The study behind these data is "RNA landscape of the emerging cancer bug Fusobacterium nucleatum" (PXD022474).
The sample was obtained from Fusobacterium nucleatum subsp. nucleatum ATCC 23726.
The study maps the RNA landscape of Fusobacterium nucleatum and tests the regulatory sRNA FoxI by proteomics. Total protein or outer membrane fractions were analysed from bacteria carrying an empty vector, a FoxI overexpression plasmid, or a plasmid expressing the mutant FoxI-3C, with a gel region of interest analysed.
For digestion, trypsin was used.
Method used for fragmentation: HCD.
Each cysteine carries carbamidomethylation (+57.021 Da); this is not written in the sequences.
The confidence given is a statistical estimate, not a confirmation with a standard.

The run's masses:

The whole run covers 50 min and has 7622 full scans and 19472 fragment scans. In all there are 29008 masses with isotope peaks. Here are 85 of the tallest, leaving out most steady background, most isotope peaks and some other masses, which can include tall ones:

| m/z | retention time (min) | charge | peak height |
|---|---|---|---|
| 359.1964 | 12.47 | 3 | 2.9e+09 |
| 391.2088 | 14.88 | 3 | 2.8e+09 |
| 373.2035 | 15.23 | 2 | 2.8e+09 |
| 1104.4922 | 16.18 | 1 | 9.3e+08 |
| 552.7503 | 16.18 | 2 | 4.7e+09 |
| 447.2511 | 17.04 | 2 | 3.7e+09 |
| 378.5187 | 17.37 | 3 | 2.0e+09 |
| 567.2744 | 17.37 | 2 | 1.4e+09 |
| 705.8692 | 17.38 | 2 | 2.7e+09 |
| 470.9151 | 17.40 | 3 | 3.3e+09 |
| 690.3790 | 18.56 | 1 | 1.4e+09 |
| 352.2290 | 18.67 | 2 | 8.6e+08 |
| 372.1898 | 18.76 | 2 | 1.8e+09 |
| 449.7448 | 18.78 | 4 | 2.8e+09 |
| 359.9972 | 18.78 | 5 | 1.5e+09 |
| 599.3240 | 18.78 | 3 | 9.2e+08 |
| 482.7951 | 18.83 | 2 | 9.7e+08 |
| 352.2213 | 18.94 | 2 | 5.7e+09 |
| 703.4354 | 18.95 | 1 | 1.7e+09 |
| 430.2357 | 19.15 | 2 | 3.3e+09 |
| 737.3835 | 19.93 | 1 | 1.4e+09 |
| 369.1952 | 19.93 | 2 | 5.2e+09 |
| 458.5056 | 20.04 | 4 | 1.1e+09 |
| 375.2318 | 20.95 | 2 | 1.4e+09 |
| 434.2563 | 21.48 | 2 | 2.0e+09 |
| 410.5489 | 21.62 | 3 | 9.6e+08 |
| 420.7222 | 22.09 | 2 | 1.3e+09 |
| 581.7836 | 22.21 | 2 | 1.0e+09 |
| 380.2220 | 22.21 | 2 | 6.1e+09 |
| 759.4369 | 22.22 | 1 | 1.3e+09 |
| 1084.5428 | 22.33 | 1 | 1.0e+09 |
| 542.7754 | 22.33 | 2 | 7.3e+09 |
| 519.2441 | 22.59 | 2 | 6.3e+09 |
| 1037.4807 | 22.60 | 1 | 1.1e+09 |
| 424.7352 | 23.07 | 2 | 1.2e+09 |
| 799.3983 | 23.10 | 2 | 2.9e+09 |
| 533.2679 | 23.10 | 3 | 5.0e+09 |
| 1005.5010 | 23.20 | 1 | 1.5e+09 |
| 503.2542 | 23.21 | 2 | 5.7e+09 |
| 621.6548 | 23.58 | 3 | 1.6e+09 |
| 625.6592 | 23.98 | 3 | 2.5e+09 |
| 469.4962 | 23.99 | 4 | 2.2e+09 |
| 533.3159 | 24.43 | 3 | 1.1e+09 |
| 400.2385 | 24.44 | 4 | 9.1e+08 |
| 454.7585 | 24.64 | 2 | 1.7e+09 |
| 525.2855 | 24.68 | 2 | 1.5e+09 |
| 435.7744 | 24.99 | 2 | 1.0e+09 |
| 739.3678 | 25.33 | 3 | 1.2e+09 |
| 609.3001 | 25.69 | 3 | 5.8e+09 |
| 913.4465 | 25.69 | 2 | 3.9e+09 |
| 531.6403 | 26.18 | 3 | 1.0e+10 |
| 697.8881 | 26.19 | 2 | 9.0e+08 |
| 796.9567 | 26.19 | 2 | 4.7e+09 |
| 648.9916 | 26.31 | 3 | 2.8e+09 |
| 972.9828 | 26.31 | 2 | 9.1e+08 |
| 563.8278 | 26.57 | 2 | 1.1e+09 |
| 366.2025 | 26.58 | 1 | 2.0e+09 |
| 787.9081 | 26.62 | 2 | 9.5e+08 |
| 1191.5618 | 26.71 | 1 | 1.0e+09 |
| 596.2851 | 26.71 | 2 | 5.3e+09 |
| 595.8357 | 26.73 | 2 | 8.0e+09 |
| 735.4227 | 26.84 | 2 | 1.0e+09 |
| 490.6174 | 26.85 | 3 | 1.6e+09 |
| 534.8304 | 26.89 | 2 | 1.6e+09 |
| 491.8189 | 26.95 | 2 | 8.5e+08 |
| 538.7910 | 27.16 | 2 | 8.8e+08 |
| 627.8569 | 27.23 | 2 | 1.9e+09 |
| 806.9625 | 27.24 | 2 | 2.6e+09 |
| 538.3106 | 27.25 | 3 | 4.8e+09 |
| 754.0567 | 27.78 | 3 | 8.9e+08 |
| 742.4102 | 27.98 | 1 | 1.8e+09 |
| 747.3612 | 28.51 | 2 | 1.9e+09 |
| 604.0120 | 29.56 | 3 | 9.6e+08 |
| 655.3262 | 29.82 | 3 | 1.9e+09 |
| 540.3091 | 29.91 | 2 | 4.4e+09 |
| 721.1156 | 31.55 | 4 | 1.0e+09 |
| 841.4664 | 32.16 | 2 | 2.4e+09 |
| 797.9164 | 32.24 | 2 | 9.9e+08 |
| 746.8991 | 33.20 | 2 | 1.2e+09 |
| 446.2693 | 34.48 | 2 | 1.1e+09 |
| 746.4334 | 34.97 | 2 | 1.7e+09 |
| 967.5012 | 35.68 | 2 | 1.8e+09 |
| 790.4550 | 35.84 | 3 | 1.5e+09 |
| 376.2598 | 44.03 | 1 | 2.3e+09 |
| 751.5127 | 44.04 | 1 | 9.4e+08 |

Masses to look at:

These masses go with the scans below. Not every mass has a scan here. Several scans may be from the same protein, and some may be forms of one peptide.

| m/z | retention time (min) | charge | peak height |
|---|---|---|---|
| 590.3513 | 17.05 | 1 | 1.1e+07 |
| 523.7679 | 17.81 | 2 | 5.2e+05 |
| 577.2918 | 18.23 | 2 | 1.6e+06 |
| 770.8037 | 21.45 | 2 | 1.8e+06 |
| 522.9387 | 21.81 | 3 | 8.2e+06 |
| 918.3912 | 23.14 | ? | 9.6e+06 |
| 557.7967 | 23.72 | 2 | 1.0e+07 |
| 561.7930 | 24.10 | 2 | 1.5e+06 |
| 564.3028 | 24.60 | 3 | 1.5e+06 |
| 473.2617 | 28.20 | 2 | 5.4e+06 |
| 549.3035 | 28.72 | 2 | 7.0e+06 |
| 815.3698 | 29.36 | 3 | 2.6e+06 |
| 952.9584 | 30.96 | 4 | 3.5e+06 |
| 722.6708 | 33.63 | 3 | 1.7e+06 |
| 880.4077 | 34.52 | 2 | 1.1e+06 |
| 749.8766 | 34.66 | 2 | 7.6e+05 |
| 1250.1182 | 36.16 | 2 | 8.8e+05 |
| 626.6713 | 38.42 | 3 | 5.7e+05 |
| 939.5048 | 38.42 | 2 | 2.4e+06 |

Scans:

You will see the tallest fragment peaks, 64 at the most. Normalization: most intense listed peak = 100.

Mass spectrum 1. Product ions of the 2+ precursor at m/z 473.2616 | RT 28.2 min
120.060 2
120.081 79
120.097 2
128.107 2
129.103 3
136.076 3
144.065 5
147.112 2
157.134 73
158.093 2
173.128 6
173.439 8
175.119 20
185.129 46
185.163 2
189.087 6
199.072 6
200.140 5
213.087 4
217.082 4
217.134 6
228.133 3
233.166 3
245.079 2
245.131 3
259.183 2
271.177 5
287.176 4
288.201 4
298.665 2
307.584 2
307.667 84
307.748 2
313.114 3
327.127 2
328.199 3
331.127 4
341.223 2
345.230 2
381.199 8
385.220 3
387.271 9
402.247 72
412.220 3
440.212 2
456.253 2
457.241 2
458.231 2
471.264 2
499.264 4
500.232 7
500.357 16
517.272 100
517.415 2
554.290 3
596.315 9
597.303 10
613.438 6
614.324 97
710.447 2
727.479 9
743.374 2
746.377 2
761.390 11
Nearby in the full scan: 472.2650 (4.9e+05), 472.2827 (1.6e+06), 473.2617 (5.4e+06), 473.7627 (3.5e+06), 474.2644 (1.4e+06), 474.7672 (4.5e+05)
Peptide: AIFPN(deam)GGLR 0.99
Source protein: Formate acetyltransferase (pflB, D5RDZ7)
Annotated peaks: 120.081 Imm-F | 157.134 a2 | 158.093 y1-NH3 | 175.119 y1 | 185.129 b2 | 213.087 int PN(deam) | 217.134 int FP-CO | 228.133 int GGL | 245.131 int FP | 271.177 y2-NH3 | 288.201 y2 | 307.667 y6^2+ | 327.127 int PN(deam)GG | 328.199 y3-NH3 | 345.230 y3 | 381.199 y7^2+ | 385.220 y4-NH3 | 402.247 y4 | 440.212 int PN(deam)GGL | 517.272 y5 | 597.303 y6-NH3 | 614.324 y6 | 761.390 y7

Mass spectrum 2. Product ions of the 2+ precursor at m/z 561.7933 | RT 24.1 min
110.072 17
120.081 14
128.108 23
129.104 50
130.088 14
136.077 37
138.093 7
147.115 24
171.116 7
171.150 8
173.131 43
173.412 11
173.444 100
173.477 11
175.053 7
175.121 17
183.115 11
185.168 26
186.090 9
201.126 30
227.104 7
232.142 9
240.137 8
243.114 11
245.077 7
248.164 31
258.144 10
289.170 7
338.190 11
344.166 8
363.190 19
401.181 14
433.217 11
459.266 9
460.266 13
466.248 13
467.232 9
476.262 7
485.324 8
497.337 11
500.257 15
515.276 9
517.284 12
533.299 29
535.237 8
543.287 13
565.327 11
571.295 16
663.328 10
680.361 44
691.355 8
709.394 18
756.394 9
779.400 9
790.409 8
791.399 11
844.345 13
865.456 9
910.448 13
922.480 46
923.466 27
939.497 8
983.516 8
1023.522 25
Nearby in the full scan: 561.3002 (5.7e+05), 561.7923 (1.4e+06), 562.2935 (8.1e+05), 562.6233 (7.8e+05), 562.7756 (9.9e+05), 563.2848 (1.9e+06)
Peptide: VTGGQFGIDTK 0.50; alternatively VTGGQFGLDTK 0.50
The I/L forms fit the peaks equally well.
Source protein: Serine protease (FN1950, Q8R6D6)
Annotated peaks under the best match: 120.081 Imm-F | 129.104 y1-H2O | 130.088 y1-NH3 | 147.115 y1 | 173.131 a2 | 183.115 b2-H2O | 201.126 b2 | 240.137 b3-H2O | 248.164 y2 | 258.144 b3 | 363.190 y3 | 433.217 y8^2+ | 515.276 y5-H2O | 533.299 y5 | 663.328 y6-NH3 | 680.361 y6 | 790.409 y7-H2O | 791.399 y7-NH3 | 865.456 y8 | 922.480 y9 | 1023.522 y10

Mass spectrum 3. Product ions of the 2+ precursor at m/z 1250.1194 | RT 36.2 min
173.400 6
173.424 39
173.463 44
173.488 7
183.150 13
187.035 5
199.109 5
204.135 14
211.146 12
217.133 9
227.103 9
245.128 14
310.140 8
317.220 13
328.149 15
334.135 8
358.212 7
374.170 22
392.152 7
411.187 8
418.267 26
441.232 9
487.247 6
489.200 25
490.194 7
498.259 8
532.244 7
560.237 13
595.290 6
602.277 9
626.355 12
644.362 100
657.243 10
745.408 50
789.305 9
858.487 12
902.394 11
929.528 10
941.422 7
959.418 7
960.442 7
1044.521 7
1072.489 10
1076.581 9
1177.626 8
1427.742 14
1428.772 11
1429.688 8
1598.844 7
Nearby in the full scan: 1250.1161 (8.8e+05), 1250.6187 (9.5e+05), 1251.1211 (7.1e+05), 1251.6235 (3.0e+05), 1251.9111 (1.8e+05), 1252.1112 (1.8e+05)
Peptide: LPFEDANDGISYTFAITPETLGK 0.99
Source protein: Formate acetyltransferase (pflB, D5RDZ7)
Annotated peaks: 183.150 a2 | 199.109 int TP | 204.135 y2 | 211.146 b2 | 217.133 int PF-CO | 227.103 int PE | 245.128 int PF | 310.140 int TPE-H2O | 317.220 y3 | 328.149 int TPE | 358.212 b3 | 374.170 int PFE | 418.267 y4 | 441.232 int ITPE | 487.247 b4 | 489.200 int PFED | 498.259 int PETLG | 560.237 int PFEDA | 602.277 b5 | 626.355 y6-H2O | 644.362 y6 | 745.408 y7 | 858.487 y8 | 902.394 b8 | 929.528 y9 | 959.418 b9 | 1072.489 b10 | 1076.581 y10 | 1177.626 y11 | 1427.742 y13

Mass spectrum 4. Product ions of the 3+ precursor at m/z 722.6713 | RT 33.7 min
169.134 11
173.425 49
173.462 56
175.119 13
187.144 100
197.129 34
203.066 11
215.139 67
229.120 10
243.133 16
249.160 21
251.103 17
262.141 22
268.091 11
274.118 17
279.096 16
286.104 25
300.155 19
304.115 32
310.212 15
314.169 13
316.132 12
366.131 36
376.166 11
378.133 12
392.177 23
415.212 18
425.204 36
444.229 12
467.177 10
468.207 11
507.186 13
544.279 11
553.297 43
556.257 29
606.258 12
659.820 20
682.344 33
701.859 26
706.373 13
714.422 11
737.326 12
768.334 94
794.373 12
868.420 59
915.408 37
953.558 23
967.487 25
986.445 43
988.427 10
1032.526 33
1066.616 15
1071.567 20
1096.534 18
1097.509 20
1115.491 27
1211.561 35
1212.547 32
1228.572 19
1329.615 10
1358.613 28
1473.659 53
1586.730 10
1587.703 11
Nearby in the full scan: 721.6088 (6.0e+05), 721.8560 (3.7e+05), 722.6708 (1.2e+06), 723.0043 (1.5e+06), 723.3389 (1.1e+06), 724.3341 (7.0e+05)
Peptide: ITSDYLDFDEVWEKYDK 0.99
Source protein: Formate acetyltransferase (pflB, D5RDZ7)
Annotated peaks: 187.144 a2 | 197.129 b2-H2O | 215.139 b2 | 262.141 y2 | 286.104 int TSD-H2O | 304.115 int TSD | 366.131 int SDY | 378.133 int DFD | 425.204 y3 | 467.177 int TSDY | 553.297 y4 | 682.344 y5 | 737.326 y11^2+ | 868.420 y6 | 967.487 y7 | 1096.534 y8 | 1211.561 y9 | 1358.613 y10 | 1473.659 y11 | 1586.730 y12

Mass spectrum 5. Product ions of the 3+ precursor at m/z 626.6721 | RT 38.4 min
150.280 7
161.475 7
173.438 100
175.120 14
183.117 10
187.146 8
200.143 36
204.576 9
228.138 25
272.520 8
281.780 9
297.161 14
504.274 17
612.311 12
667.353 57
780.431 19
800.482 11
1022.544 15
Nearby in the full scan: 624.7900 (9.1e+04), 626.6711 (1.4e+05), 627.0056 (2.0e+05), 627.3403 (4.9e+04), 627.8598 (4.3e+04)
Peptide: NLSVSEILNQIYTVER 0.90
Source protein: Probable dual-specificity RNA methyltransferase RlmN (rlmN, Q8RFZ9)
Annotated peaks: 175.120 y1 | 200.143 a2 | 228.138 b2 | 297.161 b3-H2O | 504.274 y4 | 612.311 b6-H2O | 667.353 y5 | 780.431 y6 | 1022.544 y8

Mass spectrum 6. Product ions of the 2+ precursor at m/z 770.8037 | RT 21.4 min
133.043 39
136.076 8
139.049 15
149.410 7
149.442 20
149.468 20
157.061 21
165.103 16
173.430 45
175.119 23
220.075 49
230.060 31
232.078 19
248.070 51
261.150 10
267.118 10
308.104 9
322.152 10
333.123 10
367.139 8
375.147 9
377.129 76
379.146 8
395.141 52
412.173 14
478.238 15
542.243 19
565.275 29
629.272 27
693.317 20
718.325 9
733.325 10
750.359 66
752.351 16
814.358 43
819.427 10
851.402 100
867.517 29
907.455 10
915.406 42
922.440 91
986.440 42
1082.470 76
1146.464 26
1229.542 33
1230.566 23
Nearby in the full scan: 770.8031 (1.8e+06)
Peptide: CSFCATGQSGYM(ox)R 0.99
Source protein: Probable dual-specificity RNA methyltransferase RlmN (rlmN, Q8RFZ9)
Annotated peaks: 133.043 a1 | 136.076 Imm-Y | 175.119 y1 | 220.075 a2 | 230.060 b2-H2O | 232.078 int CA | 248.070 b2 | 308.104 int FC | 322.152 y2 | 333.123 int CAT | 367.139 a3 | 377.129 b3-H2O | 379.146 int FCA | 395.141 b3 | 478.238 y4-CH4SO | 542.243 y4 | 565.275 y5-CH4SO | 629.272 y5 | 750.359 y7-CH4SO | 814.358 y7 | 851.402 y8-CH4SO | 915.406 y8 | 922.440 y9-CH4SO | 986.440 y9 | 1082.470 y10-CH4SO | 1146.464 y10 | 1229.542 y11-CH4SO

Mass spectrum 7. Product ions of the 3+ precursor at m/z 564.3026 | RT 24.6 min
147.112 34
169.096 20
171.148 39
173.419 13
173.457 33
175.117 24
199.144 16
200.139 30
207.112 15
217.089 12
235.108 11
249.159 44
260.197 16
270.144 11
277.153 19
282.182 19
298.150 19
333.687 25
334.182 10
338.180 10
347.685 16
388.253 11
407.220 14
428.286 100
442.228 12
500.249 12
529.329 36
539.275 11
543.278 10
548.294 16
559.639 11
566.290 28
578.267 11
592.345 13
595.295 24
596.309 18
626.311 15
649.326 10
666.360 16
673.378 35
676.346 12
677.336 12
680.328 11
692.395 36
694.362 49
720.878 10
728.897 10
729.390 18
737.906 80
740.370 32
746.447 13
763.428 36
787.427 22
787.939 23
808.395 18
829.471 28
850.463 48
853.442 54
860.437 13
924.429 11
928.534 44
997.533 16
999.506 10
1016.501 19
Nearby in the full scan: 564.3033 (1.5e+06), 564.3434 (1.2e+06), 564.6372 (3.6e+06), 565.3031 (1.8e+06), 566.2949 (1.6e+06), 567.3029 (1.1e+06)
Peptide: KSHNAGVFSAYTPAIK 0.99
Source protein: Formate acetyltransferase (pflB, D5RDZ7)
Annotated peaks: 147.112 y1 | 260.197 y2 | 270.144 int TPA | 282.182 int PAI | 298.150 b6^2+ | 347.685 b7^2+ | 428.286 y4 | 500.249 b10^2+ | 529.329 y5 | 578.267 b6-NH3 | 595.295 b6 | 676.346 b7-H2O | 677.336 b7-NH3 | 692.395 y6 | 694.362 b7 | 729.390 y14-H2O^2+ | 763.428 y7 | 850.463 y8 | 997.533 y9 | 999.506 b10

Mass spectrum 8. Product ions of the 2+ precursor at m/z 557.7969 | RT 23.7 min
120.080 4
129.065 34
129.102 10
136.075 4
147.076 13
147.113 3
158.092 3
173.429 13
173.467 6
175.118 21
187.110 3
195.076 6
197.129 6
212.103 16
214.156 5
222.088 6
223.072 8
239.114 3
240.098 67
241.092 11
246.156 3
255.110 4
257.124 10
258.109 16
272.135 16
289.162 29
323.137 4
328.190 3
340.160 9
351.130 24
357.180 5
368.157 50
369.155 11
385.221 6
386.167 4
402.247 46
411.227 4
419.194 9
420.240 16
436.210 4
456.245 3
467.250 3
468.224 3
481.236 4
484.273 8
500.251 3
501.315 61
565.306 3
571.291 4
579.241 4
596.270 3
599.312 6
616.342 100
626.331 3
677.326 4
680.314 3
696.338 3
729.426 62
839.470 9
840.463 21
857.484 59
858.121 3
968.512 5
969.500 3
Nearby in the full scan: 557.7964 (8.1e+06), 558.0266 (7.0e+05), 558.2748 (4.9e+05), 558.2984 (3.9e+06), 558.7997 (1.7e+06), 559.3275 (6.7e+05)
Peptide: EQQLDVINR 0.99
Source protein: Formate acetyltransferase (pflB, D5RDZ7)
Annotated peaks: 158.092 y1-NH3 | 175.118 y1 | 240.098 b2-H2O | 257.124 int QQ | 258.109 b2 | 272.135 y2-NH3 | 289.162 y2 | 357.180 int QLD | 368.157 b3-H2O | 385.221 y3-NH3 | 386.167 b3 | 402.247 y3 | 420.240 y7-H2O^2+ | 456.245 int QLDV | 481.236 b4-H2O | 484.273 y8-H2O^2+ | 501.315 y4 | 596.270 b5-H2O | 599.312 y5-NH3 | 616.342 y5 | 729.426 y6 | 839.470 y7-H2O | 840.463 y7-NH3 | 857.484 y7 | 968.512 y8-NH3

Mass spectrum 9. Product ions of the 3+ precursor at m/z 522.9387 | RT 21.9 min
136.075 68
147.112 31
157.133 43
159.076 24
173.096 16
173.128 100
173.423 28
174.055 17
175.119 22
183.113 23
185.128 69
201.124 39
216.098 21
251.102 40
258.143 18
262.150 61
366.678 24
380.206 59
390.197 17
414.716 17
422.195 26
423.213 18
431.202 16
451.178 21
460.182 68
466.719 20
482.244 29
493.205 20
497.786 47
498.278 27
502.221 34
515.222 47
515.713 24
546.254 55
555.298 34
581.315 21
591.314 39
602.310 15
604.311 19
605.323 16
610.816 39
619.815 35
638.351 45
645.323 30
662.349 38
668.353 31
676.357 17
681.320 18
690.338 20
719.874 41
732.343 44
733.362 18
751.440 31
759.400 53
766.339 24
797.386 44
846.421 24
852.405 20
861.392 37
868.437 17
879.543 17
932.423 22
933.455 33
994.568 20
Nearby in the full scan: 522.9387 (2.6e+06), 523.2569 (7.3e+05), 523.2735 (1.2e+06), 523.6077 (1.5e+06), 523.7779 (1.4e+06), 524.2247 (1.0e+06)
Peptide: unassigned

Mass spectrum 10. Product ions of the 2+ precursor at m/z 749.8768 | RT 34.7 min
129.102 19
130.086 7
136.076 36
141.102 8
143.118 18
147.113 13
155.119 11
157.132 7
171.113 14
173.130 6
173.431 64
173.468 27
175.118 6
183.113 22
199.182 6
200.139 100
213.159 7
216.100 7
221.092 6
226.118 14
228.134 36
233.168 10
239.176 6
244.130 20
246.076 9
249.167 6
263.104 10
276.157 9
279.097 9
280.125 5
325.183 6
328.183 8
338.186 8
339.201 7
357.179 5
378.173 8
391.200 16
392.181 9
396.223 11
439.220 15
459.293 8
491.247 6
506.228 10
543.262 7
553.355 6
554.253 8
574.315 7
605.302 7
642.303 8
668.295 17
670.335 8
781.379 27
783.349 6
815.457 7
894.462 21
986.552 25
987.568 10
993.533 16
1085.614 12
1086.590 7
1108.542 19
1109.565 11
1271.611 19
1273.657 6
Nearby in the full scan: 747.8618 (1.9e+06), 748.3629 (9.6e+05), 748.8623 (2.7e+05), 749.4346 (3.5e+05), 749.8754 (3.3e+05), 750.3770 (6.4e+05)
Peptide: NLYDVLLNDYEK 0.99
Source protein: Metal-dependent carboxypeptidase (taq, D5RE17)
Annotated peaks: 129.102 y1-H2O | 130.086 y1-NH3 | 136.076 Imm-Y | 147.113 y1 | 200.139 a2 | 213.159 int VL | 228.134 b2 | 276.157 y2 | 279.097 int YD | 391.200 b3 | 392.181 int LYD | 439.220 y3 | 506.228 b4 | 554.253 y4 | 605.302 b5 | 668.295 y5 | 781.379 y6 | 894.462 y7 | 993.533 y8 | 1108.542 y9 | 1271.611 y10

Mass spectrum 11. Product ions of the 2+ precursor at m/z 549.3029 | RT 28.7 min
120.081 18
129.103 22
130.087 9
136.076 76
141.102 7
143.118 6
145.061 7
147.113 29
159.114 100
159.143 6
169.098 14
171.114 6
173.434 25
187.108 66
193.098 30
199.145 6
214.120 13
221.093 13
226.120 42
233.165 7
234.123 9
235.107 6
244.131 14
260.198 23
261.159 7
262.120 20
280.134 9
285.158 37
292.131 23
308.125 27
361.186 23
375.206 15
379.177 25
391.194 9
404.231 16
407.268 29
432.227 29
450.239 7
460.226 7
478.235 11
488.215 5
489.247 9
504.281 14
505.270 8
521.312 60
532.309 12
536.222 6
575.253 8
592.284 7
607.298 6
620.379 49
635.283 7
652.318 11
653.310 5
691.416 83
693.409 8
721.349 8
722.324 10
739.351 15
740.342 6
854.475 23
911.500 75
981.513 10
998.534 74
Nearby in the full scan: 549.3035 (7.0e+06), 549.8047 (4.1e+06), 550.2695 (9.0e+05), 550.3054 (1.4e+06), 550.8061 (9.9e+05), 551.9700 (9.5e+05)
Peptide: VSGYAVNFIK 0.99
Source protein: Formate acetyltransferase (pflB, D5RDZ7)
Annotated peaks: 120.081 Imm-F | 129.103 y1-H2O | 130.087 y1-NH3 | 136.076 Imm-Y | 143.118 int AV-CO | 145.061 int SG | 147.113 y1 | 159.114 a2 | 169.098 b2-H2O | 171.114 int AV | 187.108 b2 | 193.098 int GY-CO | 214.120 int VN | 221.093 int GY | 226.120 b3-H2O | 233.165 int FI-CO | 234.123 int NF-CO | 235.107 int YA | 244.131 b3 | 260.198 y2 | 261.159 int FI | 262.120 int NF | 285.158 int AVN | 292.131 int GYA | 308.125 int SGY | 361.186 int VNF | 375.206 int NFI | 407.268 y3 | 432.227 int AVNF | 450.239 a5 | 460.226 b5-H2O | 478.235 b5 | 504.281 y4-NH3 | 521.312 y4 | 620.379 y5 | 691.416 y6 | 854.475 y7 | 911.500 y8 | 981.513 y9-NH3 | 998.534 y9

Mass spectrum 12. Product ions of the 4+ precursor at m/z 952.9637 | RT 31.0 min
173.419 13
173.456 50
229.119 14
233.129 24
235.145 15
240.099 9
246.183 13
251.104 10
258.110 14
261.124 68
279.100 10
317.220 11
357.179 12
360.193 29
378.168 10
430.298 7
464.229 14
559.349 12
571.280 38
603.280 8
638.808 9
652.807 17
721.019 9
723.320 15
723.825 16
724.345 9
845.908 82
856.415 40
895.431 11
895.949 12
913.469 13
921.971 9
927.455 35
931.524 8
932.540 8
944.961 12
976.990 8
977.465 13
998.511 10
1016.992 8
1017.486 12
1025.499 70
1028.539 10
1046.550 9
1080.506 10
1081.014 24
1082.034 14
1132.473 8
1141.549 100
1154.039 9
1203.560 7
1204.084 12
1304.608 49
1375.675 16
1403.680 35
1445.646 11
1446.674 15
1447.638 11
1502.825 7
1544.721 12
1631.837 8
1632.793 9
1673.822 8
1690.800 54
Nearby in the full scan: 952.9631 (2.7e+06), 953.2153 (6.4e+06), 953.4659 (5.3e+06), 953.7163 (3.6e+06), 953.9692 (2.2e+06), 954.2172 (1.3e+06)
Peptide: VIRDEAGDAVDYVVEQPYVPFGNNDDRTDELAVK 0.99
Source protein: Formate acetyltransferase (pflB, D5RDZ7)
Annotated peaks: 229.119 int VE | 233.129 int PY-CO | 240.099 int EQ-H2O | 246.183 y2 | 251.104 int DY-CO | 258.110 int EQ | 261.124 int PY | 279.100 int DY | 317.220 y3 | 357.179 int VEQ | 360.193 int PYV | 378.168 int VDY | 430.298 y4 | 464.229 b9^2+ | 559.349 y5 | 571.280 b11^2+ | 652.807 b12^2+ | 845.908 y15^2+ | 856.415 b8 | 895.431 y16^2+ | 927.455 b9 | 931.524 y8 | 976.990 y17^2+ | 1016.992 y18-NH3^2+ | 1017.486 y18-NH3^2+ iso1 | 1025.499 y18^2+ | 1028.539 y9-H2O | 1046.550 y9 | 1080.506 y19-H2O^2+ | 1081.014 y19-NH3^2+ | 1141.549 b11 | 1154.039 y20^2+ | 1203.560 y21^2+ | 1304.608 b12 | 1403.680 b13 | 1446.674 y13 | 1690.800 y15

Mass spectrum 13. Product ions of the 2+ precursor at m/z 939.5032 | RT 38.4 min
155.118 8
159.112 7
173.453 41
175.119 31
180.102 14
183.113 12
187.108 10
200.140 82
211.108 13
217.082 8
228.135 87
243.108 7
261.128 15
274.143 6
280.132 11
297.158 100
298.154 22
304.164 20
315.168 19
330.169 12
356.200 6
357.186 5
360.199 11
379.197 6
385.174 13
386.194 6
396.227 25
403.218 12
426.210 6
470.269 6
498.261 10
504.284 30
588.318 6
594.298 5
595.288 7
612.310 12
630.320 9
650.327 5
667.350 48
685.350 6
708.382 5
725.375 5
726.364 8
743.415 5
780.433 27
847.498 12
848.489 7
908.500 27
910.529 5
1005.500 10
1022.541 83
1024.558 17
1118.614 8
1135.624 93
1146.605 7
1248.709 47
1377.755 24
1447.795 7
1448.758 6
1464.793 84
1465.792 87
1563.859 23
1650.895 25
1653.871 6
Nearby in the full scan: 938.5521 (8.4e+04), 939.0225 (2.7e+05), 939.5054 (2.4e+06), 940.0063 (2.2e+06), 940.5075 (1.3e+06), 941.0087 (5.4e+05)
Same neutral mass as scan 5, in a different charge state and at about the same time. The peaks in common include scan 5's b2, y1, y4, y5, y6 and y8.
Peptide: NLSVSEILNQIYTVER 0.99
Source protein: Probable dual-specificity RNA methyltransferase RlmN (rlmN, Q8RFZ9)
Annotated peaks: 175.119 y1 | 187.108 int SV | 200.140 a2 | 211.108 b2-NH3 | 228.135 b2 | 274.143 int SVS | 297.158 b3-H2O | 304.164 y2 | 315.168 b3 | 330.169 int SEI | 356.200 int LNQ | 396.227 b4-H2O | 470.269 int EILN | 504.284 y4 | 612.310 b6-H2O | 630.320 b6 | 650.327 y5-NH3 | 667.350 y5 | 726.364 b7-NH3 | 743.415 b7 | 780.433 y6 | 908.500 y7 | 1005.500 y8-NH3 | 1022.541 y8 | 1118.614 y9-NH3 | 1135.624 y9 | 1248.709 y10 | 1377.755 y11 | 1464.793 y12 | 1465.792 y12 iso1 | 1563.859 y13 | 1650.895 y14

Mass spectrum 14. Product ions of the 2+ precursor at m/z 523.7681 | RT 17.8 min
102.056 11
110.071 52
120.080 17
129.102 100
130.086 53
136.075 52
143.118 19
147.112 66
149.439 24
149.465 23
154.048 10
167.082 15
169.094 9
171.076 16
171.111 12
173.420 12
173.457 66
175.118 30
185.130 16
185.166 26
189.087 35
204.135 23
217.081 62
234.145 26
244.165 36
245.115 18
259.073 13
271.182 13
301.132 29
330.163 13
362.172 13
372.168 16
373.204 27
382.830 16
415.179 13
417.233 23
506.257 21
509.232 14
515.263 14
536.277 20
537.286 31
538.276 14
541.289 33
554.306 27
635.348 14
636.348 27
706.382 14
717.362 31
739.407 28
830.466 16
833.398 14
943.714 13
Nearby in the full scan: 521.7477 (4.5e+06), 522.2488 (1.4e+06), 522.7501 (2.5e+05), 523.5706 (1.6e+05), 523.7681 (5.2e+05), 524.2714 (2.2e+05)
Peptide: SEIYHNVGK 0.95
Source protein: Sodium:neurotransmitter symporter family protein (HMPREF0397_1241, D5RDF6)
Annotated peaks: 102.056 Imm-E | 110.071 Imm-H | 129.102 y1-H2O | 130.086 y1-NH3 | 136.075 Imm-Y | 147.112 y1 | 189.087 a2 | 204.135 y2 | 217.081 b2 | 330.163 b3 | 515.263 precursor-NH3^2+ | 537.286 y5-NH3 | 554.306 y5 | 717.362 y6 | 830.466 y7

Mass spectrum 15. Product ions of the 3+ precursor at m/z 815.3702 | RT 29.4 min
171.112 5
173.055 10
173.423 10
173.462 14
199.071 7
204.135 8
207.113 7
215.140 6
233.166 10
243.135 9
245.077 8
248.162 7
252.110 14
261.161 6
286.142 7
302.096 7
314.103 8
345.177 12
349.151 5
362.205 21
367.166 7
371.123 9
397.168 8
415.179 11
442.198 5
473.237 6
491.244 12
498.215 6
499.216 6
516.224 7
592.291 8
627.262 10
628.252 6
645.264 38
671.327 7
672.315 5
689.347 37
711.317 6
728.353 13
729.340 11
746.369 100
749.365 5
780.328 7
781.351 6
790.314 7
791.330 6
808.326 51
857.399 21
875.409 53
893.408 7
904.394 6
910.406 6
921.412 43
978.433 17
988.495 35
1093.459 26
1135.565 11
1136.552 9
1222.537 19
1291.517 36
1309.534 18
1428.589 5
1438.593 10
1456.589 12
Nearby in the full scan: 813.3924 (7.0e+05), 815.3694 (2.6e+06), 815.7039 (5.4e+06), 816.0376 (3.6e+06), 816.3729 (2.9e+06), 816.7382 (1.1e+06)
Peptide: HNYTEYLGDESFLEGPTENTK 0.99
Source protein: Formate acetyltransferase (pflB, D5RDZ7)
Annotated peaks: 171.112 int LG | 173.055 int GD | 215.140 int LE-CO | 233.166 int FL-CO | 243.135 int LE | 245.077 int DE | 248.162 y2 | 252.110 b2 | 261.161 int FL | 286.142 int LGD | 302.096 int GDE | 345.177 y6^2+ | 362.205 y3 | 473.237 y4-H2O | 491.244 y4 | 498.215 b4-H2O | 516.224 b4 | 592.291 y5 | 645.264 b5 | 672.315 y6-NH3 | 689.347 y6 | 728.353 y7-H2O | 729.340 y7-NH3 | 746.369 y7 | 780.328 a6 | 790.314 b6-H2O | 808.326 b6 | 857.399 y8-H2O | 875.409 y8 | 921.412 b7 | 978.433 b8 | 988.495 y9 | 1093.459 b9 | 1135.565 y10 | 1291.517 b11-H2O | 1309.534 b11 | 1438.593 b12-H2O

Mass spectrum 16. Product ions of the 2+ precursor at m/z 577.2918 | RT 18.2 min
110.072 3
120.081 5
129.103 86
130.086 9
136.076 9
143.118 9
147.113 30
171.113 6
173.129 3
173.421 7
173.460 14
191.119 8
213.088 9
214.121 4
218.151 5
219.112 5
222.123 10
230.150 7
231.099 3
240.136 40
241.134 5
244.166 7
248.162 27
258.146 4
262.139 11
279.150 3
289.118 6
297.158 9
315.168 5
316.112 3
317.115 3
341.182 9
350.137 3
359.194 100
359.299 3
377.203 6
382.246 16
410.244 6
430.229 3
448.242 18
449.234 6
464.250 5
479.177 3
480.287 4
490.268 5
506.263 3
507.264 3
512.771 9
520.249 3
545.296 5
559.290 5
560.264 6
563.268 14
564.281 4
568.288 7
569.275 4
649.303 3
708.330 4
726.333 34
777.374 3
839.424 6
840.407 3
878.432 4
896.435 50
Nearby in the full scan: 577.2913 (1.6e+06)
Peptide: EKGIYDAETK 0.99
Source protein: Formate acetyltransferase (pflB, D5RDZ7)
Annotated peaks: 129.103 y1-H2O | 130.086 y1-NH3 | 136.076 Imm-Y | 143.118 int GI-CO | 147.113 y1 | 171.113 int GI | 213.088 int ET-H2O | 230.150 a2 | 231.099 int ET | 240.136 b2-H2O | 248.162 y2 | 258.146 b2 | 297.158 b3-H2O | 315.168 b3 | 350.137 int YDA | 359.194 y3-H2O | 377.203 y3 | 410.244 b4-H2O | 430.229 y4-H2O | 448.242 y4 | 479.177 int YDAE | 512.771 y9^2+ | 563.268 y5 | 568.288 precursor-H2O^2+ | 708.330 y6-H2O | 726.333 y6 | 777.374 b7 | 839.424 y7 | 878.432 y8-H2O | 896.435 y8

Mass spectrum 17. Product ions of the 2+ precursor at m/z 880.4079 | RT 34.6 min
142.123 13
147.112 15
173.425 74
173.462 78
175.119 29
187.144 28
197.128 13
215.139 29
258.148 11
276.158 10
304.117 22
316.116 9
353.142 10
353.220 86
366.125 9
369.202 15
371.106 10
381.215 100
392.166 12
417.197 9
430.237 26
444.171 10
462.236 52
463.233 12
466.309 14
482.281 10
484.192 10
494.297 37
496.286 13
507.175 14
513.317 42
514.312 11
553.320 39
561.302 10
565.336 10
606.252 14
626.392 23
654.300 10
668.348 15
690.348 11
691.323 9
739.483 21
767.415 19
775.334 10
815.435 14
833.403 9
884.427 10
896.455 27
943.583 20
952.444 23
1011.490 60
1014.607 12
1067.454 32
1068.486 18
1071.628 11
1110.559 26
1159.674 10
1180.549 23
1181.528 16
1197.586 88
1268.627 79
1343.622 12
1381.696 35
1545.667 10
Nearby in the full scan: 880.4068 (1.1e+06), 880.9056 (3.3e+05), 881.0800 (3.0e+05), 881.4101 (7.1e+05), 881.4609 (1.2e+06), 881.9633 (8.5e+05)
Relative to scan 4, the neutral mass is about 406.19 Da lighter. The peaks in common include scan 4's b2. Moved by the same mass: scan 4's y5 to 276.158 (y2 here), y6 to 462.236 (y3 here), y7 to 561.302 (y4 here), y8 to 690.348 (y5 here), y10 to 952.444 (y7 here).
Peptide: ITSDYLDFDEVWEK 0.99
Source protein: Formate acetyltransferase (pflB, D5RDZ7)
Annotated peaks: 147.112 y1 | 187.144 a2 | 197.128 b2-H2O | 215.139 b2 | 258.148 y2-H2O | 276.158 y2 | 417.197 b4 | 462.236 y3 | 561.302 y4 | 690.348 y5 | 952.444 y7 | 1067.454 y8 | 1180.549 y9 | 1343.622 y10 | 1545.667 y12

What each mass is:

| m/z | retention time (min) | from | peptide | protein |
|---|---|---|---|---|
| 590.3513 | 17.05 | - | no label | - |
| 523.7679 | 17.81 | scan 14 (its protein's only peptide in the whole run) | SEIYHNVGK | Sodium:neurotransmitter symporter family protein (D5RDF6) (rests on one peptide) |
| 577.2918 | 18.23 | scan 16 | EKGIYDAETK | pflB |
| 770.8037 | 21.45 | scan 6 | CSFCATGQSGYM(ox)R | rlmN |
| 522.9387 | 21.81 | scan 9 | no label | - |
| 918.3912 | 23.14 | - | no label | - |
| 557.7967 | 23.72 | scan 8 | EQQLDVINR | pflB |
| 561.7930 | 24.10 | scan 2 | VTGGQFGIDTK (I or L uncertain) | Serine protease (Q8R6D6) |
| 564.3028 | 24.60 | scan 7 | KSHNAGVFSAYTPAIK | pflB |
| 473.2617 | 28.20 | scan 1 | AIFPN(deam)GGLR | pflB |
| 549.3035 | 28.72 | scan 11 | VSGYAVNFIK | pflB |
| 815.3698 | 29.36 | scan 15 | HNYTEYLGDESFLEGPTENTK | pflB |
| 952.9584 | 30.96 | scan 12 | VIRDEAGDAVDYVVEQPYVPFGNNDDRTDELAVK | pflB |
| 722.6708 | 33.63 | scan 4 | ITSDYLDFDEVWEKYDK | pflB |
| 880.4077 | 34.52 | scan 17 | ITSDYLDFDEVWEK | pflB |
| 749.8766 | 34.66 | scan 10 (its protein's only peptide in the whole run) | NLYDVLLNDYEK | taq (rests on one peptide) |
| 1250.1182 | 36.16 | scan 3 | LPFEDANDGISYTFAITPETLGK | pflB |
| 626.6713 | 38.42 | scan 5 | NLSVSEILNQIYTVER | rlmN |
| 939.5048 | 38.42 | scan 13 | NLSVSEILNQIYTVER | rlmN |

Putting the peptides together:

- Scans 1, 3, 4, 7, 8, 11, 12, 15, 16 and 17: 10 peptides of Formate acetyltransferase (pflB, D5RDZ7). These scans cover residues 24-44, 59-68, 100-108, 134-149, 454-470, 535-568, 643-665, 716-725 and 729-737 of its 743 residues.
- Scans 5, 6 and 13: 2 peptides of Probable dual-specificity RNA methyltransferase RlmN (rlmN, Q8RFZ9). These scans cover residues 125-153 of its 358 residues.